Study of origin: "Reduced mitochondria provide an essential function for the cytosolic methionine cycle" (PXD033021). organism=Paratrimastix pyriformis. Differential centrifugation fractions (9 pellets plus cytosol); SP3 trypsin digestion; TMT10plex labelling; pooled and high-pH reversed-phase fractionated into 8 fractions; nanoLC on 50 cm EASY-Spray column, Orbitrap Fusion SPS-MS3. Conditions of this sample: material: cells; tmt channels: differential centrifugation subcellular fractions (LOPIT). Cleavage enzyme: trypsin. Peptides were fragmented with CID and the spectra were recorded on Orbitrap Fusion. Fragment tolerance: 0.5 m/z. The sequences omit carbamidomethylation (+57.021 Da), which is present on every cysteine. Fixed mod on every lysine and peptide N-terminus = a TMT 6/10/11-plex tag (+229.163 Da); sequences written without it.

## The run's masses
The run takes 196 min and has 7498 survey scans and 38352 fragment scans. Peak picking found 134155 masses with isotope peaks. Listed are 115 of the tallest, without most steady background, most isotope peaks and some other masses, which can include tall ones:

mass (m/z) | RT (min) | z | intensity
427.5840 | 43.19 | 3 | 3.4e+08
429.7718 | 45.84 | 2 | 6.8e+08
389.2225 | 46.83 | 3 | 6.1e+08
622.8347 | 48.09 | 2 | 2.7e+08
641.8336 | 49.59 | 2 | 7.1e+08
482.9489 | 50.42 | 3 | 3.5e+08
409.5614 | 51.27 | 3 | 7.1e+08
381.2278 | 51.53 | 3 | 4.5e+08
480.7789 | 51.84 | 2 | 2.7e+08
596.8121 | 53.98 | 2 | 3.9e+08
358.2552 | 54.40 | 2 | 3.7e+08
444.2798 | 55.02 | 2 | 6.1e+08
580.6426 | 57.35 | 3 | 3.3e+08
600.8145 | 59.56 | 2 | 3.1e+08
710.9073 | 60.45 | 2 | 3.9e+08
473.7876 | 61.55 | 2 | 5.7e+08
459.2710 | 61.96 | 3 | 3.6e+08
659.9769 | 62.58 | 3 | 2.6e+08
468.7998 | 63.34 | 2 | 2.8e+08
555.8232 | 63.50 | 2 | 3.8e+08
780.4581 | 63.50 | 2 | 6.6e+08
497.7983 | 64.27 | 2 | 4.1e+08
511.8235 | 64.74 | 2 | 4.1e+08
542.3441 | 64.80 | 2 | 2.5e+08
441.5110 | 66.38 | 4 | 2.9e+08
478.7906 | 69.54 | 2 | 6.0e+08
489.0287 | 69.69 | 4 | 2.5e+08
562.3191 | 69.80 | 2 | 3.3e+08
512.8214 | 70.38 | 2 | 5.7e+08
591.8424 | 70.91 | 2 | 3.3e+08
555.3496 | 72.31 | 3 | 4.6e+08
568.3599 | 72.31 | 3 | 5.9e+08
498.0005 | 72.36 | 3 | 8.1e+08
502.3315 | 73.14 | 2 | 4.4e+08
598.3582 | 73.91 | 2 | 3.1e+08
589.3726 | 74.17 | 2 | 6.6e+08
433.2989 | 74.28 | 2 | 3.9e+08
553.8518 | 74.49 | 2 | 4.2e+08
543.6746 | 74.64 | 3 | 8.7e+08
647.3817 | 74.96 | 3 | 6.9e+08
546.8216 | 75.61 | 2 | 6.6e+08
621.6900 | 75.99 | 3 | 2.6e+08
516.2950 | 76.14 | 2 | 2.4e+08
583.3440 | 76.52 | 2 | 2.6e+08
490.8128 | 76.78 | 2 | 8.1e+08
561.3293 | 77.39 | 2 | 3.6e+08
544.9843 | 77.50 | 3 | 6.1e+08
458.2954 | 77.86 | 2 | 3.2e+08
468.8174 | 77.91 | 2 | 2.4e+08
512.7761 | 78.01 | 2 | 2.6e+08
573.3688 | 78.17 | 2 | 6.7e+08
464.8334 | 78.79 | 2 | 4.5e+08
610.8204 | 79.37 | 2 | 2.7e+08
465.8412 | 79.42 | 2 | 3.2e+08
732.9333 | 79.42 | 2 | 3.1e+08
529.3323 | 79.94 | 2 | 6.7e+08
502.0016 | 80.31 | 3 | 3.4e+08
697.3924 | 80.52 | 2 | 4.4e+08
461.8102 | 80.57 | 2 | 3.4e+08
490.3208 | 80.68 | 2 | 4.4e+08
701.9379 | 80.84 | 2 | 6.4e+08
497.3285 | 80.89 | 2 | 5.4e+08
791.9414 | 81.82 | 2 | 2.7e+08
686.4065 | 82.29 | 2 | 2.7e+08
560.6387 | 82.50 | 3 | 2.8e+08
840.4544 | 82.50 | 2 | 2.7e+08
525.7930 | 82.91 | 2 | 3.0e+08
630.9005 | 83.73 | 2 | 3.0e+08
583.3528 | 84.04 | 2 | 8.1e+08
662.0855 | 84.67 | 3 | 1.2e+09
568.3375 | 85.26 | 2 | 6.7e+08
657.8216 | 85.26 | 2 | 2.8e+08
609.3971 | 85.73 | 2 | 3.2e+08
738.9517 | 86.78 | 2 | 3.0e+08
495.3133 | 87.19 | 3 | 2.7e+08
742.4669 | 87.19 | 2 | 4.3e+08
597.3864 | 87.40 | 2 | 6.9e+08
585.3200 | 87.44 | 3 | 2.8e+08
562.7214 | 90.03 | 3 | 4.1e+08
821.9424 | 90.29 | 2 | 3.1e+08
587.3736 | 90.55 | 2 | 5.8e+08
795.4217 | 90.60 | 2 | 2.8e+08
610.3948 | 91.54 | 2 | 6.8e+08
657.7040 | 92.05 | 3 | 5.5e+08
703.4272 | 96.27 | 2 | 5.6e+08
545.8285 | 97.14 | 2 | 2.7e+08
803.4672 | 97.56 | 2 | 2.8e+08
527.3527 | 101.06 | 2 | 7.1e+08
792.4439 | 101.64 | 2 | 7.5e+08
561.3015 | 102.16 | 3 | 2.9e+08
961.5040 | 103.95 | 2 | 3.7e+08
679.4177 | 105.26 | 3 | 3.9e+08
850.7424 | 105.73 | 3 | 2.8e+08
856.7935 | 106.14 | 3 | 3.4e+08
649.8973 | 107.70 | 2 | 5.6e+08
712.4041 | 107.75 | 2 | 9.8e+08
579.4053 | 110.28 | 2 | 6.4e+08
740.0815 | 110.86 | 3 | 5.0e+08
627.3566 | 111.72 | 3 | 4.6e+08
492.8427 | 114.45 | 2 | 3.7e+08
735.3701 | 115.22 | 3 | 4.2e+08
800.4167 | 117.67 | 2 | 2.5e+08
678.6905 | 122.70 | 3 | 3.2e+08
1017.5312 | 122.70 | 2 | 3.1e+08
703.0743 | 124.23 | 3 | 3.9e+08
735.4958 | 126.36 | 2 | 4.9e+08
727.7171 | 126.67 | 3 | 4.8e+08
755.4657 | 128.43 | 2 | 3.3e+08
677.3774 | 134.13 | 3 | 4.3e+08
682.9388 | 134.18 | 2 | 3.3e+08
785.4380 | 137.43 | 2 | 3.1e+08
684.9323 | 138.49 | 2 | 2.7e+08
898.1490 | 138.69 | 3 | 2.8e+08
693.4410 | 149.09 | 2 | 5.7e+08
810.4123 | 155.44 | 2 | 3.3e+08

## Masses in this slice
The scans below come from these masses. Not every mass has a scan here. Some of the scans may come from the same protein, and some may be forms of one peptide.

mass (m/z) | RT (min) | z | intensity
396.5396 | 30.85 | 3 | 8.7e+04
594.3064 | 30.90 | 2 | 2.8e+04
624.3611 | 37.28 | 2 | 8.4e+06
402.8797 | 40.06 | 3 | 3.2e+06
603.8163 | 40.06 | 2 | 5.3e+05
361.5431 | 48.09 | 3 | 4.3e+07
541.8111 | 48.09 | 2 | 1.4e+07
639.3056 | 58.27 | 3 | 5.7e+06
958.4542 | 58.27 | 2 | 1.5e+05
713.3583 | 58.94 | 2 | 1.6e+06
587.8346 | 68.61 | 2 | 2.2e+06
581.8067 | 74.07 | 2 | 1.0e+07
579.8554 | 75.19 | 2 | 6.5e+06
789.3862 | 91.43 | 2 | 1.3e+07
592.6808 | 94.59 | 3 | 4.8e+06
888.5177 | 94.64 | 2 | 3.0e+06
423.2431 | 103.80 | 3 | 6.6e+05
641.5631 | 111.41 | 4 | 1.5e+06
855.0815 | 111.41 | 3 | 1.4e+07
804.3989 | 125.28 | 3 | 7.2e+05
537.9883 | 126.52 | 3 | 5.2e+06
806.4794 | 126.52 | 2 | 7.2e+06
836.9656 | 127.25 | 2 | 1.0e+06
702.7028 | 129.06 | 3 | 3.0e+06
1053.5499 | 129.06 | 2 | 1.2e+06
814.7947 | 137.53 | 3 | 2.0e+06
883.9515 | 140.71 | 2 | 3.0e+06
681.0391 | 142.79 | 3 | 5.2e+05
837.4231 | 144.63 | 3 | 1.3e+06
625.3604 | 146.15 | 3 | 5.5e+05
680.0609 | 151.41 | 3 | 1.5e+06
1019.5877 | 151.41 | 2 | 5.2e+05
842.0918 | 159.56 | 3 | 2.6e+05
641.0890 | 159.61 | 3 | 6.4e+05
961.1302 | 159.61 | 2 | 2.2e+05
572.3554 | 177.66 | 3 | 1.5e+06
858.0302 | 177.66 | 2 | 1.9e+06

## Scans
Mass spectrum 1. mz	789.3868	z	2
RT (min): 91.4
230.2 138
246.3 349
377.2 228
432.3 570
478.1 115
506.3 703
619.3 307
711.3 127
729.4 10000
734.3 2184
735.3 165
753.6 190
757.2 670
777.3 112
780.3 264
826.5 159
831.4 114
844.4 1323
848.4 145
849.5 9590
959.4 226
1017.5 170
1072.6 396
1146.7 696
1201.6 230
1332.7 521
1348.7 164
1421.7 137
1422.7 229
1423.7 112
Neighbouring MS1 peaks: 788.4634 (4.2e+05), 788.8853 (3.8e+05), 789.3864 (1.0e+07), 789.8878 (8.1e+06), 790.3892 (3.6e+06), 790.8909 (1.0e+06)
Sequence: FEIDDPAEGEAR [99%]
Peak assignments: 729.4: y7; 849.5: b5; 734.3: b4; 844.4: y8; 506.3: b2; 1146.7: b8; 432.3: y4; 1332.7: b10; 1072.6: y10; 246.3: y2; 619.3: b3; 780.3: precursor-18^2; 1201.6: y11; 377.2: b1; 959.4: y9; 1017.5: b7; 735.3: b4 M+1

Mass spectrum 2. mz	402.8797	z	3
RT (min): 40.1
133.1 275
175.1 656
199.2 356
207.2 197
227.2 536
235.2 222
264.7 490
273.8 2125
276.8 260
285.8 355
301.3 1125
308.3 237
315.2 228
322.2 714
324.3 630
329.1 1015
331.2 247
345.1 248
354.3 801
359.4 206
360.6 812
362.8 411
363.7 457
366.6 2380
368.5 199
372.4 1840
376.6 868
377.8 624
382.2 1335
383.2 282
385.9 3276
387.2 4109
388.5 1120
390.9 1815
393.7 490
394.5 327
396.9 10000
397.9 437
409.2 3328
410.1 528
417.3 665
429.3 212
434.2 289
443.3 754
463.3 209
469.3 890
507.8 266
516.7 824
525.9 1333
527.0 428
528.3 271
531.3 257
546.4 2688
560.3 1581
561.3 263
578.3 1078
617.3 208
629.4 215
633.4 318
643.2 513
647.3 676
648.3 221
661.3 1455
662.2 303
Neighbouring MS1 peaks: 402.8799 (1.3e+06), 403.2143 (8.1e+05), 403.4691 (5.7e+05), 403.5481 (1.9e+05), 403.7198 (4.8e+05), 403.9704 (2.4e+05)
Sequence: AVCTHSFR [90%]
Peak assignments: 396.9: precursor-18^3; 409.2: y3; 546.4: y4; 273.8: y4^2; 372.4: a2; 390.9: b5-18^2; 560.3: b3; 661.3: b4; 382.2: b2-18; 301.3: b1; 516.7: b7^2; 647.3: y5; 175.1: y1; 410.1: y3 M+1; 662.2: b4 M+1; 383.2: b2-18 M+1; 561.3: b3 M+1; 648.3: y5 M+1

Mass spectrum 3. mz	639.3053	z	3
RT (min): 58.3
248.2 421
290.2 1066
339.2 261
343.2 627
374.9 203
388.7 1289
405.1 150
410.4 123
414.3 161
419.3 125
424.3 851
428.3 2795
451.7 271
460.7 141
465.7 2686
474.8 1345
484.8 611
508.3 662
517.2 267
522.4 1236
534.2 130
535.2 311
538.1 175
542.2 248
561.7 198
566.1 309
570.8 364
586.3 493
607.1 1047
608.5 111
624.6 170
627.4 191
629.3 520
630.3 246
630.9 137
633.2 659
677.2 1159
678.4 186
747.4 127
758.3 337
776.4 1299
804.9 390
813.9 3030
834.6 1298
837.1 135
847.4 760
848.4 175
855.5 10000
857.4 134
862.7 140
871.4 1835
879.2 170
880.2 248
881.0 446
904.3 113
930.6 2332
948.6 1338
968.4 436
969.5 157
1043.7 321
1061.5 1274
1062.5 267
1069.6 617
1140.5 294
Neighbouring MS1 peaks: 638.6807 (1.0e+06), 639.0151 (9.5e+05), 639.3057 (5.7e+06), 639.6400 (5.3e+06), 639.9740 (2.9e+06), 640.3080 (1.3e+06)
Sequence: TGECVATLPESHDDR [99%]
Peak assignments: 855.5: y7; 813.9: b13^2; 428.3: y7^2; 465.7: b7-18^2; 930.6: b7-18; 871.4: b14^2; 474.8: b7^2; 948.6: b7; 776.4: b5; 1061.5: b8; 522.4: b8-18^2; 677.2: b4; 290.2: y2; 424.3: b6^2; 847.4: b6; 1069.6: y9; 484.8: y8^2; 629.3: y5; 968.4: y8; 804.9: b13-18^2; 535.2: y9^2; 1140.5: y10; 1062.5: b8 M+1; 517.2: b3; 542.2: y4; 630.3: y5 M+1; 678.4: b4 M+1; 848.4: b6 M+1; 969.5: y8 M+1

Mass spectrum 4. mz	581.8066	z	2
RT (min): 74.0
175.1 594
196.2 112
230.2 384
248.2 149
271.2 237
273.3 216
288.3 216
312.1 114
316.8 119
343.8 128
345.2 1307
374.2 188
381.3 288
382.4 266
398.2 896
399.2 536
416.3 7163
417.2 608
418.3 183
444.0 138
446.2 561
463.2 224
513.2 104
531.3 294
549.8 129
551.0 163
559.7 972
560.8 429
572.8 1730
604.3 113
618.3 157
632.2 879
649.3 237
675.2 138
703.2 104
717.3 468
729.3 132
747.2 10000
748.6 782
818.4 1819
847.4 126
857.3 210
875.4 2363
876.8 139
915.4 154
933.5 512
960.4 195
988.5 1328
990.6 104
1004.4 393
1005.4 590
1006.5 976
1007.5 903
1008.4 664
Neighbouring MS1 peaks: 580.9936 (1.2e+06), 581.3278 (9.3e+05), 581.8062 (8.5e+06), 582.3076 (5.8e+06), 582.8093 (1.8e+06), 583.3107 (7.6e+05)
Sequence: DTWDQIR [99%]
Peak assignments: 747.2: b4; 416.3: y3; 875.4: b5; 818.4: y6; 572.8: precursor-18^2; 988.5: b6; 345.2: b1; 398.2: y3-18; 632.2: b3; 417.2: y3 M+1; 175.1: y1; 446.2: b2; 717.3: y5; 531.3: y4; 271.2: y2-17; 288.3: y2; 857.3: b5-18

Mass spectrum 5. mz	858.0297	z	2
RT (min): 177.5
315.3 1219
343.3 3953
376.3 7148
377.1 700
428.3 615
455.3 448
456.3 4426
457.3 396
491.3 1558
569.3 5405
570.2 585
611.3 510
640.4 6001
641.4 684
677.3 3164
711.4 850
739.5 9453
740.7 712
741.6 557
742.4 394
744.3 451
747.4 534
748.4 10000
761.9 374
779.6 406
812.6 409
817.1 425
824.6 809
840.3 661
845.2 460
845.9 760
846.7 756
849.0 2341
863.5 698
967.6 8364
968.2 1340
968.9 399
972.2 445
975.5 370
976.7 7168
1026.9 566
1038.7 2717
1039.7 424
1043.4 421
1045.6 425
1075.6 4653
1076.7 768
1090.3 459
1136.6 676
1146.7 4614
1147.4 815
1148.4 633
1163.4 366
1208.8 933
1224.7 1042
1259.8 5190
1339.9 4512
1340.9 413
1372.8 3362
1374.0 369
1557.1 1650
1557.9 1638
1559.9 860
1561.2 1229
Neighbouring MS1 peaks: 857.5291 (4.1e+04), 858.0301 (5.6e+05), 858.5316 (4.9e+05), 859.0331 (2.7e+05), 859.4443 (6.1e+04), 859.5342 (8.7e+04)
Sequence: LLLAVLDAWDK [99%]
Peak assignments: 748.4: y4; 739.5: b5; 967.6: b7; 976.7: y6; 376.3: y1; 640.4: b4; 569.3: b3; 1259.8: y9; 1075.6: y7; 1146.7: y8; 1339.9: b10; 456.3: b2; 343.3: b1; 1372.8: y10; 677.3: y3; 1038.7: b8; 849.0: precursor-18^2; 491.3: y2; 315.3: a1; 1224.7: b9; 824.6: a6; 1076.7: y7 M+1; 863.5: y5; 641.4: b4 M+1; 428.3: a2; 570.2: b3 M+1; 1039.7: b8 M+1; 1340.9: b10 M+1; 457.3: b2 M+1; 1374.0: y10 M+1

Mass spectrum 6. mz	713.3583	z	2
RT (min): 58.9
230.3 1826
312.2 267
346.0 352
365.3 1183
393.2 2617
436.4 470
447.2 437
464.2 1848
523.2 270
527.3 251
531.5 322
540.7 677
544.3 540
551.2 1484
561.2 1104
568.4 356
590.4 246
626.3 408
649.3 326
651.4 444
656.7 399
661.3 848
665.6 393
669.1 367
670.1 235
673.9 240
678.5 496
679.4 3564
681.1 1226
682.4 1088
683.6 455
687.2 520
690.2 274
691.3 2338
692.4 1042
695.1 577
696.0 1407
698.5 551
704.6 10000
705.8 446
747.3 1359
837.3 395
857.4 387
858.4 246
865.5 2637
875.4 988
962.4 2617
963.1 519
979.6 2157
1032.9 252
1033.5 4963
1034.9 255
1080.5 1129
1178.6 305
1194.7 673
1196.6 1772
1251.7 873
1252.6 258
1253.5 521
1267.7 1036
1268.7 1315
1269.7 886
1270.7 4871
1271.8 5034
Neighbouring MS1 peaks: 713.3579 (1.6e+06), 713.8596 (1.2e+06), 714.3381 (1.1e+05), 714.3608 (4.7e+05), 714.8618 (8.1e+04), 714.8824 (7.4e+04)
Sequence: YASQWNTNGR [99%]
Peak assignments: 704.6: precursor-18^2; 1033.5: y9; 679.4: b4; 865.5: b5; 393.2: b1; 962.4: y8; 979.6: b6; 464.2: b2; 551.2: b3; 747.3: y6; 365.3: a1 or y6-18^2; 1080.5: b7; 561.2: y5; 875.4: y7; 1251.7: b9; 661.3: b4-18; 544.3: y5-17; 436.4: a2; 651.4: a4; 447.2: y4; 857.4: y7-18; 1252.6: b9 M+1

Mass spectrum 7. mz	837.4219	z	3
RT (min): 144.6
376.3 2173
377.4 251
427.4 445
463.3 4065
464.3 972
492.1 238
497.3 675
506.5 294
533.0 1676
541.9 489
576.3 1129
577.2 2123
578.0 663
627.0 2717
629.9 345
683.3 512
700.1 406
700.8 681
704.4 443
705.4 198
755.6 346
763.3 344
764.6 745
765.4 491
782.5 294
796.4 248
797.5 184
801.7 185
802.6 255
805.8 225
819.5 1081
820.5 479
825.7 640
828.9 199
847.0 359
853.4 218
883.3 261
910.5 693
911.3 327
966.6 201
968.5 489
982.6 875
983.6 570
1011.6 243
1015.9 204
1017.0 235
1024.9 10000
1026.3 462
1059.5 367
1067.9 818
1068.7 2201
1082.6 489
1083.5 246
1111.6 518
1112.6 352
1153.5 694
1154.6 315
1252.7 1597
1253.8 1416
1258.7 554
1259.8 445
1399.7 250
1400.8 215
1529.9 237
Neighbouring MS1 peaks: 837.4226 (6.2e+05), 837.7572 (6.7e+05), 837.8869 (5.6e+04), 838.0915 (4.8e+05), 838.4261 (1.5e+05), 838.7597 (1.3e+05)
Sequence: M(ox)DAEAFTAAVFEYDQISK [99%]
Peak assignments: 1024.9: b16^2; 463.3: y2; 627.0: b10^2; 376.3: y1; 577.2: b9^2; 1252.7: b10; 1253.8: b10 M+1; 576.3: y3; 819.5: y5; 982.6: y6; 1067.9: b17^2 or y17^2; 1153.5: b9; 910.5: b6; 983.6: y6 M+1; 1258.7: y8; 1111.6: y7; 1082.6: b8; 820.5: y5 M+1; 1259.8: y8 M+1; 704.4: y4; 1112.6: y7 M+1; 629.9: y8^2; 763.3: b5; 911.3: b6 M+1; 1154.6: b9 M+1; 1399.7: b11; 1083.5: b8 M+1; 1011.6: b7; 1400.8: b11 M+1; 705.4: y4 M+1

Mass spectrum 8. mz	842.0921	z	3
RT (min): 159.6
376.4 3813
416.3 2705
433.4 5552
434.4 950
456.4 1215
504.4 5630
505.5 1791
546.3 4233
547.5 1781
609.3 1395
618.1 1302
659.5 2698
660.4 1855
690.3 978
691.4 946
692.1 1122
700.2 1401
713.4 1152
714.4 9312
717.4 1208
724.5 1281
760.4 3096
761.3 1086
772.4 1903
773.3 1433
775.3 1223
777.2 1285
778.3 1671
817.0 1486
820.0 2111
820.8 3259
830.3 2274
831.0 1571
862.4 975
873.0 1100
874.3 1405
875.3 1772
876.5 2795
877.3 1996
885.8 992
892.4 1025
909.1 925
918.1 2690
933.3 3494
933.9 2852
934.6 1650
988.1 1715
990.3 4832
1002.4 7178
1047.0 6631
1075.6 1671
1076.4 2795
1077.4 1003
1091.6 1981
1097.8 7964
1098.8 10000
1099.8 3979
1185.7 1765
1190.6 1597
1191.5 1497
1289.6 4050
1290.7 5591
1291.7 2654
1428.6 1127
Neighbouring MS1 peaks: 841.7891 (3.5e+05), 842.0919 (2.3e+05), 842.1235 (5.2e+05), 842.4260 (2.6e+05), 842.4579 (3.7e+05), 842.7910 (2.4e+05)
Sequence: WPQDFGMADLELDSWQK [90%]
Peak assignments: 504.4: y2; 376.4: y1; 760.4: b11^2; 416.3: b1; 918.1: b14^2; 1091.6: b7; 505.5: y2 M+1; 817.0: b12^2; 874.3: b13^2 or y5-18; 717.4: y10^2; 892.4: y5; 690.3: y3; 909.1: b14-18^2

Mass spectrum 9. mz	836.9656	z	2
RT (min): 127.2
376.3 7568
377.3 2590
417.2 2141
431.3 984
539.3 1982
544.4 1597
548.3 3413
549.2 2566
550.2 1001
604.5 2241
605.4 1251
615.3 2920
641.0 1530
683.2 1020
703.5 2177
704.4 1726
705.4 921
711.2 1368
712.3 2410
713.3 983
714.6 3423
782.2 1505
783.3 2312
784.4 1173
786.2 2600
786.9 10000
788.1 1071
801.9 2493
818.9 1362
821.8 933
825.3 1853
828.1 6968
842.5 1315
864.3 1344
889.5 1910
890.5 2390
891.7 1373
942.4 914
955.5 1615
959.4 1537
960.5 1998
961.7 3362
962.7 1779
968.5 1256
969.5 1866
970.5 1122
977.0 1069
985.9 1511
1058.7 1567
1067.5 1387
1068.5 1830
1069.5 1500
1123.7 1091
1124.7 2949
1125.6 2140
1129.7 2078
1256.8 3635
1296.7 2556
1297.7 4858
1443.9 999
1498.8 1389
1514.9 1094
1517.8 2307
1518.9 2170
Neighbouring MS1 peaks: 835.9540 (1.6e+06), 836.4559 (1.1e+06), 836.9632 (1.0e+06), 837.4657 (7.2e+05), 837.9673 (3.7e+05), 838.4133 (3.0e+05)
Sequence: SNLAVQIWDLER [99%]
Peak assignments: 828.1: precursor-18^2; 1256.8: b9; 714.6: b5; 1124.7: b8-17; 615.3: b4; 417.2: y3; 1125.6: b8-17 M+1; 1129.7: y9; 955.5: b7; 544.4: b3; 1058.7: y8; 959.4: y7; 1498.8: b11; 842.5: b6; 1123.7: b8-18; 431.3: b2

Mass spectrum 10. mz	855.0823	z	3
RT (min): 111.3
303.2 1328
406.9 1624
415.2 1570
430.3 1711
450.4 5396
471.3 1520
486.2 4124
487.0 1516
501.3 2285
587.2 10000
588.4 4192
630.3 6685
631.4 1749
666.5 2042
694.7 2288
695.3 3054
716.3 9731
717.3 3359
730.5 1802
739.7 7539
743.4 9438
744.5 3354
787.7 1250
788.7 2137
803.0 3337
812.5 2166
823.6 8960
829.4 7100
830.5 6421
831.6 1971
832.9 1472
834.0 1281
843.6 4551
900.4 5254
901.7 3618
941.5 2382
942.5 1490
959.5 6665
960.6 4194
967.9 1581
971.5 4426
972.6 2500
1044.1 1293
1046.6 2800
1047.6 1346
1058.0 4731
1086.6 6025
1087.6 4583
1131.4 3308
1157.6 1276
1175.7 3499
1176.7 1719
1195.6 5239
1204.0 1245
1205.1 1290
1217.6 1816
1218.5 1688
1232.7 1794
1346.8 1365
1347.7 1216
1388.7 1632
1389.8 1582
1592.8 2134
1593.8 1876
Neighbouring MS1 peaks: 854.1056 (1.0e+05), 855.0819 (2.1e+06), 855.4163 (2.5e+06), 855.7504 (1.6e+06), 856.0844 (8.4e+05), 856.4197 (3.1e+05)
Sequence: TVAELSESEGNMDAALEHFQR [99%]
Peak assignments: 587.2: y4; 716.3: y5; 743.4: b5; 823.6: b14-18^2; 739.7: b12^2; 829.4: y6; 630.3: b4; 959.5: b7; 1086.6: y9; 450.4: y3; 900.4: y7; 1087.6: y9 M+1; 971.5: y8; 960.6: b7 M+1; 588.4: y4 M+1; 486.2: y8^2; 1175.7: b9; 717.3: y5 M+1; 744.5: b5 M+1; 803.0: y14^2; 1131.4: b19^2; 695.3: y12^2; 1046.6: b8; 972.6: y8 M+1; 941.5: b7-18; 501.3: b3; 812.5: b6-18 or y6-17; 1592.8: b13; 666.5: y11^2; 1593.8: b13 M+1; 1217.6: y10; 730.5: b12-18^2; 1232.7: b10; 631.4: b4 M+1; 1176.7: b9 M+1; 430.3: b2; 1218.5: y10 M+1; 1388.7: y12; 1389.8: y12 M+1; 967.9: y17^2; 415.2: y6^2; 942.5: b7-18 M+1; 1346.8: b11; 1047.6: b8 M+1; 303.2: y2; 1157.6: b9-18; 1347.7: b11 M+1

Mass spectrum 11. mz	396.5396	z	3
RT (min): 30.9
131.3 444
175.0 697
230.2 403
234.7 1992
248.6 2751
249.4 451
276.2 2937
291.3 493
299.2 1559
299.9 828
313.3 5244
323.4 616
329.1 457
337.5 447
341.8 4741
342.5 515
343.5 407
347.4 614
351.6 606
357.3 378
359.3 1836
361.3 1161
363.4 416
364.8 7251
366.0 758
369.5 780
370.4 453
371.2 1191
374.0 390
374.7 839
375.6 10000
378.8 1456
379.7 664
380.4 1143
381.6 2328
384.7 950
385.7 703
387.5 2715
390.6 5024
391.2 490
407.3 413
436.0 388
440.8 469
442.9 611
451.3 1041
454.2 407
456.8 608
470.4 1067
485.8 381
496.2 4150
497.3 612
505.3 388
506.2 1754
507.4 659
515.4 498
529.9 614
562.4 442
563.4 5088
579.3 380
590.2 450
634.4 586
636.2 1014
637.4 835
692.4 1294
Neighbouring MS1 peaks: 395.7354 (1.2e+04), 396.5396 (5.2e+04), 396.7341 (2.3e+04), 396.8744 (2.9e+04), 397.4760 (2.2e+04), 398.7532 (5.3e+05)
Sequence: EHEGMVTR [99%]
Peak assignments: 313.3: b3^2; 563.4: y5; 390.6: precursor-18^3; 341.8: b4^2; 276.2: y2; 248.6: b2^2; 359.3: b1; 506.2: y4; 692.4: y6; 456.8: b6^2; 357.3: y3-18

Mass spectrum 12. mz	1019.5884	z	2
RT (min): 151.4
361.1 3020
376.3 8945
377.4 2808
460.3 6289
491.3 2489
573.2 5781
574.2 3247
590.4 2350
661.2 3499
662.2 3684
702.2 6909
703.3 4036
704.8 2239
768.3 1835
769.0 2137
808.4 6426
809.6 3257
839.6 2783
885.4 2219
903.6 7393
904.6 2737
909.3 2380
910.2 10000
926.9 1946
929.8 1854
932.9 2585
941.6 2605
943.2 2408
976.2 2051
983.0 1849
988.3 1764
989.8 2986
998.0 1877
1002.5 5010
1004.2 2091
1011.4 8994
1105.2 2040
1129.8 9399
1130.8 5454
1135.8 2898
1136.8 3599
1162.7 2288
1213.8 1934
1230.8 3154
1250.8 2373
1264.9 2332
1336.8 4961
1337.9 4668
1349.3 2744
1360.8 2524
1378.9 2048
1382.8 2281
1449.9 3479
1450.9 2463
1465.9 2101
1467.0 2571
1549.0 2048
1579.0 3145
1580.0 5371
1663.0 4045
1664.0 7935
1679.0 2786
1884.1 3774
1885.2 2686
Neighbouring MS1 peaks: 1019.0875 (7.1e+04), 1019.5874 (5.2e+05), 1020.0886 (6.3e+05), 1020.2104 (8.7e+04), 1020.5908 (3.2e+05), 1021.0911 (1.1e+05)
Sequence: MVIESNLLTFAVDK [99%]
Peak assignments: 1129.8: b8; 376.3: y1; 903.6: b6; 702.2: b4; 808.4: y5; 460.3: b2; 573.2: b3; 1130.8: b8 M+1; 1336.8: y10; 1337.9: y10 M+1; 1663.0: b13; 703.3: b4 M+1; 661.2: y4; 809.6: y5 M+1; 1230.8: b9; 1579.0: y12; 361.1: b1; 1135.8: y8; 377.4: y1 M+1; 839.6: y13^2; 904.6: b6 M+1; 1360.8: b10-17; 491.3: y2; 909.3: y6; 590.4: y3; 885.4: b6-18; 1465.9: y11; 1213.8: b9-17

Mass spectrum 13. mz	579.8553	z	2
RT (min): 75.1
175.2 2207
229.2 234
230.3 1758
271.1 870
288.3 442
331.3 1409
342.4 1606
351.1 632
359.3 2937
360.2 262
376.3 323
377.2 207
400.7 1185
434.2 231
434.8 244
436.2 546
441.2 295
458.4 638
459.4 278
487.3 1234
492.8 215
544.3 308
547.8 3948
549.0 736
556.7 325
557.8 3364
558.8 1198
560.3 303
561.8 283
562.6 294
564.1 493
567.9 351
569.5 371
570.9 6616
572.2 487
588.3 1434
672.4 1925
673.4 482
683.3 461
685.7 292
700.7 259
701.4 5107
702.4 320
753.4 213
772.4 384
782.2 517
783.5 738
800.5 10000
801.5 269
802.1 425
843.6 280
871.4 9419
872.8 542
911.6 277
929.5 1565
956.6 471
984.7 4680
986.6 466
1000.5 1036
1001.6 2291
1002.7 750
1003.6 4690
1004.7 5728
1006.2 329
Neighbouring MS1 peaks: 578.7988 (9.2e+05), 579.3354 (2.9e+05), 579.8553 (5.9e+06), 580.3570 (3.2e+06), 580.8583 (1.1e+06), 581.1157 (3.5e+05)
Sequence: EQTLVAIR [99%]
Peak assignments: 800.5: y7; 871.4: b6; 570.9: precursor-18^2; 701.4: b4; 984.7: b7; 359.3: y3 or b1; 175.2: y1; 672.4: y6; 588.3: b3; 331.3: a1; 487.3: b2; 400.7: y7^2; 271.1: y2-17; 458.4: y4; 956.6: a7; 683.3: b4-18; 288.3: y2; 702.4: b4 M+1; 560.3: a3; 441.2: y4-17; 843.6: a6; 801.5: y7 M+1

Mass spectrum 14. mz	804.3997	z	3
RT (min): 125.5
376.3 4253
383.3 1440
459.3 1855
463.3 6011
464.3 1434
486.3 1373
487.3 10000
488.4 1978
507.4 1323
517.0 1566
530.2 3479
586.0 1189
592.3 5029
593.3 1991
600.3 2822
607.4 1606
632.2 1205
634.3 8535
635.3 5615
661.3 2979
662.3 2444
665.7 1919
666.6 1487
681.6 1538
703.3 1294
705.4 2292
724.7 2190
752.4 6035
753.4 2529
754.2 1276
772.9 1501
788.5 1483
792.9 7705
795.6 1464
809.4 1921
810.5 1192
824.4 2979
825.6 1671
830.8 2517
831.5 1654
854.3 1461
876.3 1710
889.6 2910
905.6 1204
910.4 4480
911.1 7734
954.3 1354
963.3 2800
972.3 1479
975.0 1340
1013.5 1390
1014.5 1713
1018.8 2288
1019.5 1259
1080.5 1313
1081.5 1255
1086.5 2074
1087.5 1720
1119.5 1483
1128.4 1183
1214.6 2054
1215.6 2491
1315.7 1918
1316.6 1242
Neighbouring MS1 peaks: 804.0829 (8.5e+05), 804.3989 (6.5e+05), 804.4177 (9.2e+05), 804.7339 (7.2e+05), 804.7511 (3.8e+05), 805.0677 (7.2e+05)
Sequence: GSLPPAGPGSFQDFYMFAHR [99%]
Peak assignments: 487.3: b3; 792.9: y13-18^2; 752.4: b6; 530.2: y4; 661.3: y5; 824.4: y6; 963.3: y17^2; 1086.5: y8; 1214.6: y9; 488.4: b3 M+1; 809.4: b7; 459.3: a3; 1087.5: y8 M+1; 825.6: y6 M+1; 517.0: b10-18^2; 1119.5: b19^2; 383.3: y3; 486.3: y7^2; 1019.5: y18^2; 810.5: b7 M+1

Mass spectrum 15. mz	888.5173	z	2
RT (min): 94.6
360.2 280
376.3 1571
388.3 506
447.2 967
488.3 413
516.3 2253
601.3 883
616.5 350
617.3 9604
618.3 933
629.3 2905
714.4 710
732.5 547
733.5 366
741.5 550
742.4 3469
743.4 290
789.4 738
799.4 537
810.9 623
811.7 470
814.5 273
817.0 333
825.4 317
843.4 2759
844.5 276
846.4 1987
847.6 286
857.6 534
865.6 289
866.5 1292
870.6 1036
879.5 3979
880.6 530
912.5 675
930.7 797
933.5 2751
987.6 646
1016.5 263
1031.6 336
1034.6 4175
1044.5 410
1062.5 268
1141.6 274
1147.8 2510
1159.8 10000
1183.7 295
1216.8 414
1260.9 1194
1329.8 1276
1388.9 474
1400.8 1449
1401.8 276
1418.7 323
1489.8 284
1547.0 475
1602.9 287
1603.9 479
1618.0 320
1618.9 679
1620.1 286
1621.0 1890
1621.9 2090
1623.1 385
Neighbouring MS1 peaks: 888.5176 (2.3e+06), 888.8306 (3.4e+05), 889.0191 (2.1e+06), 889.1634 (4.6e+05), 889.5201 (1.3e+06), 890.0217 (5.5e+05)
Sequence: GTQLLTSGGDGLAK [99%]
Peak assignments: 1159.8: b10; 617.3: y4; 1034.6: y9; 879.5: precursor-18^2; 742.4: b5; 629.3: b4; 843.4: b6; 933.5: y8; 1147.8: y10; 516.3: b3; 846.4: y7; 376.3: y1; 1400.8: b13; 1329.8: b12; 1260.9: y11; 447.2: y2; 618.3: y4 M+1; 601.3: a4; 930.7: b7; 789.4: y6; 912.5: b7-18; 987.6: b8; 732.5: y5; 388.3: b2; 1388.9: y12; 1216.8: b11; 488.3: a3; 1044.5: b9; 825.4: b6-18; 743.4: b5 M+1; 847.6: y7 M+1; 1489.8: y13; 360.2: a2; 844.5: b6 M+1; 1401.8: b13 M+1; 1141.6: b10-18

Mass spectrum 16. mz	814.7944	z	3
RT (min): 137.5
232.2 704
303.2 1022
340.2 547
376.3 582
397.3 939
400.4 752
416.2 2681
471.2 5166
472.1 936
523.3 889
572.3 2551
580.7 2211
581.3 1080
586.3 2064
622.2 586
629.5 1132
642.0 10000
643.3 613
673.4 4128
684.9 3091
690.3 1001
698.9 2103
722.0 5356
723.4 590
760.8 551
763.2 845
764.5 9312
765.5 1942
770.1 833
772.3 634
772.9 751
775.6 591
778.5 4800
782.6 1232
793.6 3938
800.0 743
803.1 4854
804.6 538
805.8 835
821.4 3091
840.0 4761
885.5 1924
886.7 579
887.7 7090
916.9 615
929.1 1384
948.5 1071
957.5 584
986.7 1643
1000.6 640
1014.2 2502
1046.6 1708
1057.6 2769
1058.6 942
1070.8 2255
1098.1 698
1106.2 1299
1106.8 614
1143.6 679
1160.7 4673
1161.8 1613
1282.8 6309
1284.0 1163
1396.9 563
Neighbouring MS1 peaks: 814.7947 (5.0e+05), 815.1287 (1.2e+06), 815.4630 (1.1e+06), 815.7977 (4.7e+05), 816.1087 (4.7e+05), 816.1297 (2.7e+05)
Sequence: LGAPPVGPQNPQGIDVSGLLAGR [99%]
Peak assignments: 642.0: y13^2; 764.5: b6; 1282.8: y13; 722.0: b13^2; 471.2: b3; 778.5: b14^2; 840.0: y17^2; 1160.7: b10; 673.4: y7; 821.4: b7; 1057.6: y11; 416.2: y4; 1014.2: b19^2; 1070.8: b20^2; 698.9: y14^2; 586.3: y6; 765.5: b6 M+1; 885.5: b16^2; 1046.6: b9; 986.7: y20^2; 1161.8: b10 M+1; 929.1: b17^2 or y19-18^2; 1106.2: b21^2; 1284.0: y13 M+1; 629.5: b11^2; 948.5: b18-18^2; 303.2: y3; 690.3: y14-17^2 or y14-18^2; 1058.6: y11 M+1; 472.1: b3 M+1; 763.2: y15^2; 400.4: b2; 232.2: y2; 1143.6: b10-17; 1000.6: y10; 957.5: b18^2; 1396.9: y14

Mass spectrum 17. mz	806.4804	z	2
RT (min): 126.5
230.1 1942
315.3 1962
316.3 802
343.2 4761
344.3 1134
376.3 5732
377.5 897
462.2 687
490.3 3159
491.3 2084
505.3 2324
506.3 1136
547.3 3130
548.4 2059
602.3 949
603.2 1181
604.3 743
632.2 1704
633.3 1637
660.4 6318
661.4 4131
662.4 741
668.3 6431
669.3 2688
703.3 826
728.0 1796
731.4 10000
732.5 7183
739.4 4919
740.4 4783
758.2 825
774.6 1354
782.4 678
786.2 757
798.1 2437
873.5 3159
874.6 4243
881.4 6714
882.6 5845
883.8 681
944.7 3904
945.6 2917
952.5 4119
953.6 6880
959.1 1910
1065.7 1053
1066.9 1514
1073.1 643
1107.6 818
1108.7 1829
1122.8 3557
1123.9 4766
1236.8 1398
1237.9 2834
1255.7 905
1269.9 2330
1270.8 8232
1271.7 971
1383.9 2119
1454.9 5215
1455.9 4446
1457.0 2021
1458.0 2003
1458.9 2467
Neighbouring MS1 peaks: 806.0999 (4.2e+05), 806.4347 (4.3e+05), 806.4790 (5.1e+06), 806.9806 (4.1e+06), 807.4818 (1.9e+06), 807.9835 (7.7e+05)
Sequence: LFGLAAAAYEK [99%]
Peak assignments: 731.4: b5; 881.4: y6; 668.3: y3; 660.4: b4; 376.3: y1; 739.4: y4; 343.2: b1; 952.5: y7; 944.7: b8; 1122.8: y9; 490.3: b2; 873.5: b7; 547.3: b3; 945.6: b8 M+1; 669.3: y3 M+1; 1269.9: y10; 505.3: y2; 315.3: a1; 1236.8: b10; 1065.7: y8; 377.5: y1 M+1; 1107.6: b9; 462.2: a2

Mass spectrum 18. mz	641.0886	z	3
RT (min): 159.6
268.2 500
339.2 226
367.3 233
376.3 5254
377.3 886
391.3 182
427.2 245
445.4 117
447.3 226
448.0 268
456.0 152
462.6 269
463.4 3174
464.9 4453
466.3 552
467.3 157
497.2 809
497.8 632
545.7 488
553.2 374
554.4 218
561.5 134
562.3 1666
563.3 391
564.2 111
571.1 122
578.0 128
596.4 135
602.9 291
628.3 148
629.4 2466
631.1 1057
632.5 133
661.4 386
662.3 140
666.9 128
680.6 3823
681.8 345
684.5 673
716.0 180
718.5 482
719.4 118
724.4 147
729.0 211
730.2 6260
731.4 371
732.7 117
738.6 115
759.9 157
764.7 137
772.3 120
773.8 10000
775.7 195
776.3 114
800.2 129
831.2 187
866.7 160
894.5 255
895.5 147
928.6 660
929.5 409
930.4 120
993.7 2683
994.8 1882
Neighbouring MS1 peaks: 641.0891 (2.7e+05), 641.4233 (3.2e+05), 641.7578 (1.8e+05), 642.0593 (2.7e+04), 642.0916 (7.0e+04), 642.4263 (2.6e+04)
Sequence: EVILPLVPLGVVSK [99%]
Peak assignments: 773.8: b13^2; 730.2: b12^2; 376.3: y1; 464.9: y7^2; 680.6: b11^2; 463.4: y2; 993.7: b7; 994.8: b7 M+1; 562.3: y3; 631.1: b10^2; 377.3: y1 M+1; 497.2: b7^2; 684.5: b4; 928.6: y7; 718.5: y5; 929.5: y7 M+1; 563.3: y3 M+1; 661.4: y4; 894.5: b6; 895.5: b6 M+1; 662.3: y4 M+1; 719.4: y5 M+1

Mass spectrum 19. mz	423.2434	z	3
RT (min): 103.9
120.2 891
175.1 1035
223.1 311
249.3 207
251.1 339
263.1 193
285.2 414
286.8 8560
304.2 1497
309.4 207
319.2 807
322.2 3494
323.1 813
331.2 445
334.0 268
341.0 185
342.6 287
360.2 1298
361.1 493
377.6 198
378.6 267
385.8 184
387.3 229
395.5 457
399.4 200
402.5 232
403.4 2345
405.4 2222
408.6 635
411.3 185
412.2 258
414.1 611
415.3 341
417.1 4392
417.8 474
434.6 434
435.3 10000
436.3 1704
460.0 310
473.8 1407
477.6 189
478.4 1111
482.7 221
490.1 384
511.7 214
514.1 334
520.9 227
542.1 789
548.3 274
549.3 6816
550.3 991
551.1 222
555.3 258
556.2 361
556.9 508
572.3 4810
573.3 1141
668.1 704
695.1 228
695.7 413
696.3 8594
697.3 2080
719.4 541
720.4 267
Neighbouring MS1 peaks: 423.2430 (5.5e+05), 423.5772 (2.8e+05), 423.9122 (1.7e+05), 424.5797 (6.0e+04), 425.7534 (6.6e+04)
Sequence: TFAFHLFR [99%]
Peak assignments: 435.3: y3; 696.3: b4; 286.8: y4^2; 549.3: b3; 572.3: y4; 322.2: y2; 697.3: b4 M+1; 436.3: y3 M+1; 304.2: y2-18; 473.8: b6^2; 360.2: y5^2; 573.3: y4 M+1; 175.1: y1; 550.3: b3 M+1; 120.2: immonium F; 719.4: y5; 331.2: b1; 720.4: y5 M+1

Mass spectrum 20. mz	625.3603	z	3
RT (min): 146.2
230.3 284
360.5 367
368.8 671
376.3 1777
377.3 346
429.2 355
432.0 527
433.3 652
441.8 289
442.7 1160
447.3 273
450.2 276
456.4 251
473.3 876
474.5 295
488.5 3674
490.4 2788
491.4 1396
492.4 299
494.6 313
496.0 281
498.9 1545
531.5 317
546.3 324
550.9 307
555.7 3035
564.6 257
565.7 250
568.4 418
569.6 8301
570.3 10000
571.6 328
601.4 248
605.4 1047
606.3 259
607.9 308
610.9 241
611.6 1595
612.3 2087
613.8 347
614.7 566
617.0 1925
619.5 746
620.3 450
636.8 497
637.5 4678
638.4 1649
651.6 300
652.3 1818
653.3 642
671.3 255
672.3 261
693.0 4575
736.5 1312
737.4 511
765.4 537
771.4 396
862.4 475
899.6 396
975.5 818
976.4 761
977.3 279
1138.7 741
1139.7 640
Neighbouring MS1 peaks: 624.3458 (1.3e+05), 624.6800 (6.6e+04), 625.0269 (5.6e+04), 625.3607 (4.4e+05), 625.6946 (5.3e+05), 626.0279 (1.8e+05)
Sequence: VYLPCLYVFNK [99%]
Peak assignments: 569.6: b7^2; 637.5: y3; 693.0: b9^2; 488.5: b6^2; 490.4: y2; 376.3: y1; 638.4: y3 M+1; 736.5: y4; 605.4: b3; 473.3: y2-17; 975.5: b6; 1138.7: b7; 368.8: y4^2; 1139.7: b7 M+1; 432.0: b5^2; 737.4: y4 M+1; 862.4: b5; 899.6: y5; 377.3: y1 M+1; 606.3: b3 M+1

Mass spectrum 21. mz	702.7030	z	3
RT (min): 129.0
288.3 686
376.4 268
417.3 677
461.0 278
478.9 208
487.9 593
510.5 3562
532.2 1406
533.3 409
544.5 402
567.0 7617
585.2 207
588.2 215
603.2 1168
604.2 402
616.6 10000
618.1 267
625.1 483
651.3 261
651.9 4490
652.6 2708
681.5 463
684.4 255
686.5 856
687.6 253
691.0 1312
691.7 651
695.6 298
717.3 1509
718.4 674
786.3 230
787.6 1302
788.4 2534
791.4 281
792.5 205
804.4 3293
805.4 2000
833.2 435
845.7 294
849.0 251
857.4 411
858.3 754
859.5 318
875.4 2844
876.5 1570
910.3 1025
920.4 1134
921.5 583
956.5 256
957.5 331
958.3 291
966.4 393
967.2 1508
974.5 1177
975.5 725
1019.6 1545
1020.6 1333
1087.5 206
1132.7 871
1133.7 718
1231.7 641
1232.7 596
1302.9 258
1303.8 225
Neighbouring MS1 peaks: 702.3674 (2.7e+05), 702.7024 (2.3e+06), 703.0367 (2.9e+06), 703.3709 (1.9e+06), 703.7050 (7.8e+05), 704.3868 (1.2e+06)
Sequence: FIGDEEVLVASNADELR [99%]
Peak assignments: 616.6: b9^2; 567.0: b8^2; 651.9: b10^2; 510.5: b7^2; 804.4: y7; 875.4: y8; 788.4: b13^2; 805.4: y7 M+1; 876.5: y8 M+1; 1019.6: b7; 717.3: y6; 532.2: y4; 974.5: y9; 603.2: y5; 920.4: b6; 910.3: b15^2; 1132.7: b8; 686.5: b11-18^2; 975.5: y9 M+1; 1133.7: b8 M+1; 288.3: y2; 417.3: y3; 718.4: y6 M+1; 1231.7: b9; 1232.7: b9 M+1; 487.9: y9^2; 921.5: b6 M+1; 533.3: y4 M+1; 544.5: y10^2; 604.2: y5 M+1; 695.6: b11^2; 791.4: b5; 956.5: y9-18; 786.3: y7-18; 1087.5: y10

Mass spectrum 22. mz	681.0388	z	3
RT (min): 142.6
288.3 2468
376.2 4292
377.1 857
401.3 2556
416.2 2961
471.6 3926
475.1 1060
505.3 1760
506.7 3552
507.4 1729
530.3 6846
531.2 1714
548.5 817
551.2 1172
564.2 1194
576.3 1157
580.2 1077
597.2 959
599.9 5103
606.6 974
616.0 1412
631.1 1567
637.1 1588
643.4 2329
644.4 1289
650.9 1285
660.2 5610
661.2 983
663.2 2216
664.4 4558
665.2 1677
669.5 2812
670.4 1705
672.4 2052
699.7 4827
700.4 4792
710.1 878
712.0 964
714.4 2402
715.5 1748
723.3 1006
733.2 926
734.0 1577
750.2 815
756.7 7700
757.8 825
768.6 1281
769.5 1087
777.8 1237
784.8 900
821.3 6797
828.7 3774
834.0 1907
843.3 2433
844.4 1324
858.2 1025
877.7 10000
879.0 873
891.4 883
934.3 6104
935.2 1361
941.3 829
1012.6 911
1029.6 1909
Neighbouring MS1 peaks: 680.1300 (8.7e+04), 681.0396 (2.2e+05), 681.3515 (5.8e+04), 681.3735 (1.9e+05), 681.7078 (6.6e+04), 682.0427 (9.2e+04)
Sequence: SVPGEELADAEALELLR [99%]
Peak assignments: 877.7: b15^2; 756.7: b13^2; 530.3: y4; 821.3: b14^2; 934.3: b16^2; 599.9: b10^2; 699.7: b12^2; 664.4: b11^2; 506.7: b8^2; 416.2: b2; 401.3: y3; 288.3: y2; 714.4: y6; 643.4: y5; 672.4: y12^2; 1029.6: y9; 531.2: y4 M+1; 644.4: y5 M+1; 564.2: b9^2; 1012.6: b8

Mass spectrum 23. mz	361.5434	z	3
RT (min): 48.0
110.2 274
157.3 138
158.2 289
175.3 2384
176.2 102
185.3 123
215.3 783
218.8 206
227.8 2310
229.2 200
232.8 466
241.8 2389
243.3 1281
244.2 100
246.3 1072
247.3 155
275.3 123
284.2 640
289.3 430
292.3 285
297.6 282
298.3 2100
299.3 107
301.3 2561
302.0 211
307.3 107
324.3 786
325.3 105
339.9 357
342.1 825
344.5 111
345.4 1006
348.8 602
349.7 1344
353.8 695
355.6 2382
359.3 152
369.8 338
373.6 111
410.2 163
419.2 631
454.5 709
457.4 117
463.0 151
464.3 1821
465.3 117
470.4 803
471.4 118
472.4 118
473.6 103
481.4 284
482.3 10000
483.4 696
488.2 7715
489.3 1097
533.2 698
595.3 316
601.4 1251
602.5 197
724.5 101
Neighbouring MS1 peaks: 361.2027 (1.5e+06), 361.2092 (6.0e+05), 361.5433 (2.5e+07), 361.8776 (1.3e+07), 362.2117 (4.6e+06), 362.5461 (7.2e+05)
Sequence: DHLELAR [99%]
Peak assignments: 482.3: b2; 488.2: y4; 301.3: y5^2; 241.8: b2^2; 175.3: y1; 298.3: b3^2; 464.3: b2-18; 601.4: y5; 489.3: y4 M+1; 246.3: y2; 345.4: b1; 470.4: y4-18; 483.4: b2 M+1; 353.8: b4-18^2; 419.2: b5^2; 369.8: y6^2; 595.3: b3; 158.2: y1-17; 110.2: immonium H; 602.5: y5 M+1; 471.4: y4-18 M+1; 465.3: b2-18 M+1

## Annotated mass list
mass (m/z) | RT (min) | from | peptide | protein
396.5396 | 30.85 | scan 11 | EHEGMVTR | U3 small nucleolar RNA-associated protein 13 (A0ABQ8UGI1)
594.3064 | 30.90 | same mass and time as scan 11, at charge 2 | EHEGMVTR | U3 small nucleolar RNA-associated protein 13 (A0ABQ8UGI1)
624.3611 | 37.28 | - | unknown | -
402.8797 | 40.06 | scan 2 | AVCTHSFR | U3 small nucleolar RNA-associated protein 13 (A0ABQ8UGI1)
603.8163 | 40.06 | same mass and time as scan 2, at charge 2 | AVCTHSFR | U3 small nucleolar RNA-associated protein 13 (A0ABQ8UGI1)
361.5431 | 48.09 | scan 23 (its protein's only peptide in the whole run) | DHLELAR | ADP-ribosylation factor 1 (A0ABQ8UBF6) (rests on one peptide)
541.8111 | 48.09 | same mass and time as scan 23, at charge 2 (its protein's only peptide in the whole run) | DHLELAR | ADP-ribosylation factor 1 (A0ABQ8UBF6) (rests on one peptide)
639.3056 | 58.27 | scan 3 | TGECVATLPESHDDR | U3 small nucleolar RNA-associated protein 13 (A0ABQ8UGI1)
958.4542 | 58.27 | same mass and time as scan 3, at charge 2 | TGECVATLPESHDDR | U3 small nucleolar RNA-associated protein 13 (A0ABQ8UGI1)
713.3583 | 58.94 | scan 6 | YASQWNTNGR | U3 small nucleolar RNA-associated protein 13 (A0ABQ8UGI1)
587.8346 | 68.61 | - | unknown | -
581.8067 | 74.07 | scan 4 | DTWDQIR | Defective in cullin neddylation protein (A0ABQ8UU55)
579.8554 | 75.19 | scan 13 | EQTLVAIR | U3 small nucleolar RNA-associated protein 13 (A0ABQ8UGI1)
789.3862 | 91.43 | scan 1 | FEIDDPAEGEAR | Defective in cullin neddylation protein (A0ABQ8UU55)
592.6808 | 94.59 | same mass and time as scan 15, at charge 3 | GTQLLTSGGDGLAK | U3 small nucleolar RNA-associated protein 13 (A0ABQ8UGI1)
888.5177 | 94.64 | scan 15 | GTQLLTSGGDGLAK | U3 small nucleolar RNA-associated protein 13 (A0ABQ8UGI1)
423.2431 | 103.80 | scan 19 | TFAFHLFR | L-lysine 2 (A0ABQ8UCH3)
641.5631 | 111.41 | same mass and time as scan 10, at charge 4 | TVAELSESEGNMDAALEHFQR | Alpha-soluble NSF attachment protein (A0ABQ8UKZ0)
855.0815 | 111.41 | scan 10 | TVAELSESEGNMDAALEHFQR | Alpha-soluble NSF attachment protein (A0ABQ8UKZ0)
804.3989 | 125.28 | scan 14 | GSLPPAGPGSFQDFYMFAHR | Defective in cullin neddylation protein (A0ABQ8UU55)
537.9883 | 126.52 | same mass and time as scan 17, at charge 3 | LFGLAAAAYEK | Alpha-soluble NSF attachment protein (A0ABQ8UKZ0)
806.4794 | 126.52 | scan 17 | LFGLAAAAYEK | Alpha-soluble NSF attachment protein (A0ABQ8UKZ0)
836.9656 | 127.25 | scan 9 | SNLAVQIWDLER | U3 small nucleolar RNA-associated protein 13 (A0ABQ8UGI1)
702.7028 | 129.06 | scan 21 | FIGDEEVLVASNADELR | U3 small nucleolar RNA-associated protein 13 (A0ABQ8UGI1)
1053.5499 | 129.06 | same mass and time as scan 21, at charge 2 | FIGDEEVLVASNADELR | U3 small nucleolar RNA-associated protein 13 (A0ABQ8UGI1)
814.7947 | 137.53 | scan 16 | LGAPPVGPQNPQGIDVSGLLAGR | L-lysine 2 (A0ABQ8UCH3)
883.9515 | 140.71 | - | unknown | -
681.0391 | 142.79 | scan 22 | SVPGEELADAEALELLR | Integrator complex subunit 11 (A0ABQ8UIC4)
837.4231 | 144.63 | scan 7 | M(ox)DAEAFTAAVFEYDQISK | Alpha-soluble NSF attachment protein (A0ABQ8UKZ0)
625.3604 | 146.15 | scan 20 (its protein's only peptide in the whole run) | VYLPCLYVFNK | Developmentally-regulated GTP-binding protein 2 (A0ABQ8UM67) (rests on one peptide)
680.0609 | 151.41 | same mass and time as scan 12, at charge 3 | MVIESNLLTFAVDK | U3 small nucleolar RNA-associated protein 13 (A0ABQ8UGI1)
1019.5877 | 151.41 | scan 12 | MVIESNLLTFAVDK | U3 small nucleolar RNA-associated protein 13 (A0ABQ8UGI1)
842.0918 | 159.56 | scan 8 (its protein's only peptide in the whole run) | WPQDFGMADLELDSWQK | Smpdl3a protein (A0ABQ8UI12) (rests on one peptide)
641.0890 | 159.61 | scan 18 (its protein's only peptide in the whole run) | EVILPLVPLGVVSK | Flagellar associated protein (A0ABQ8U8Q7) (rests on one peptide)
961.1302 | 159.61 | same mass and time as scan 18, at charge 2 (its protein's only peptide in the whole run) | EVILPLVPLGVVSK | Flagellar associated protein (A0ABQ8U8Q7) (rests on one peptide)
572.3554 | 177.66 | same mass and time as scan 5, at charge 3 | LLLAVLDAWDK | Alpha-soluble NSF attachment protein (A0ABQ8UKZ0)
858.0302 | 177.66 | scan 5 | LLLAVLDAWDK | Alpha-soluble NSF attachment protein (A0ABQ8UKZ0)

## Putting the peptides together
- Scans 1, 4 and 14: 3 peptides of Defective in cullin neddylation protein (PAPYR_654, A0ABQ8UU55). These scans cover residues 129-140, 232-251 and 290-296 of its 344 residues.
- Scans 2, 3, 6, 9, 11, 12, 13, 15 and 21: 9 peptides of U3 small nucleolar RNA-associated protein 13 (PAPYR_5919, A0ABQ8UGI1). These scans cover residues 87-98, 141-156, 363-370, 392-408, 698-711, 717-731, 882-891 and 976-989 of its 1188 residues.
- Scans 5, 7, 10 and 17: 4 peptides of Alpha-soluble NSF attachment protein (PAPYR_4886, A0ABQ8UKZ0). These scans cover residues 45-55, 114-134 and 232-260 of its 283 residues.
- Scans 16 and 19: 2 peptides of L-lysine 2 (PAPYR_7699, A0ABQ8UCH3). These scans cover residues 31-38 and 606-628 of its 658 residues.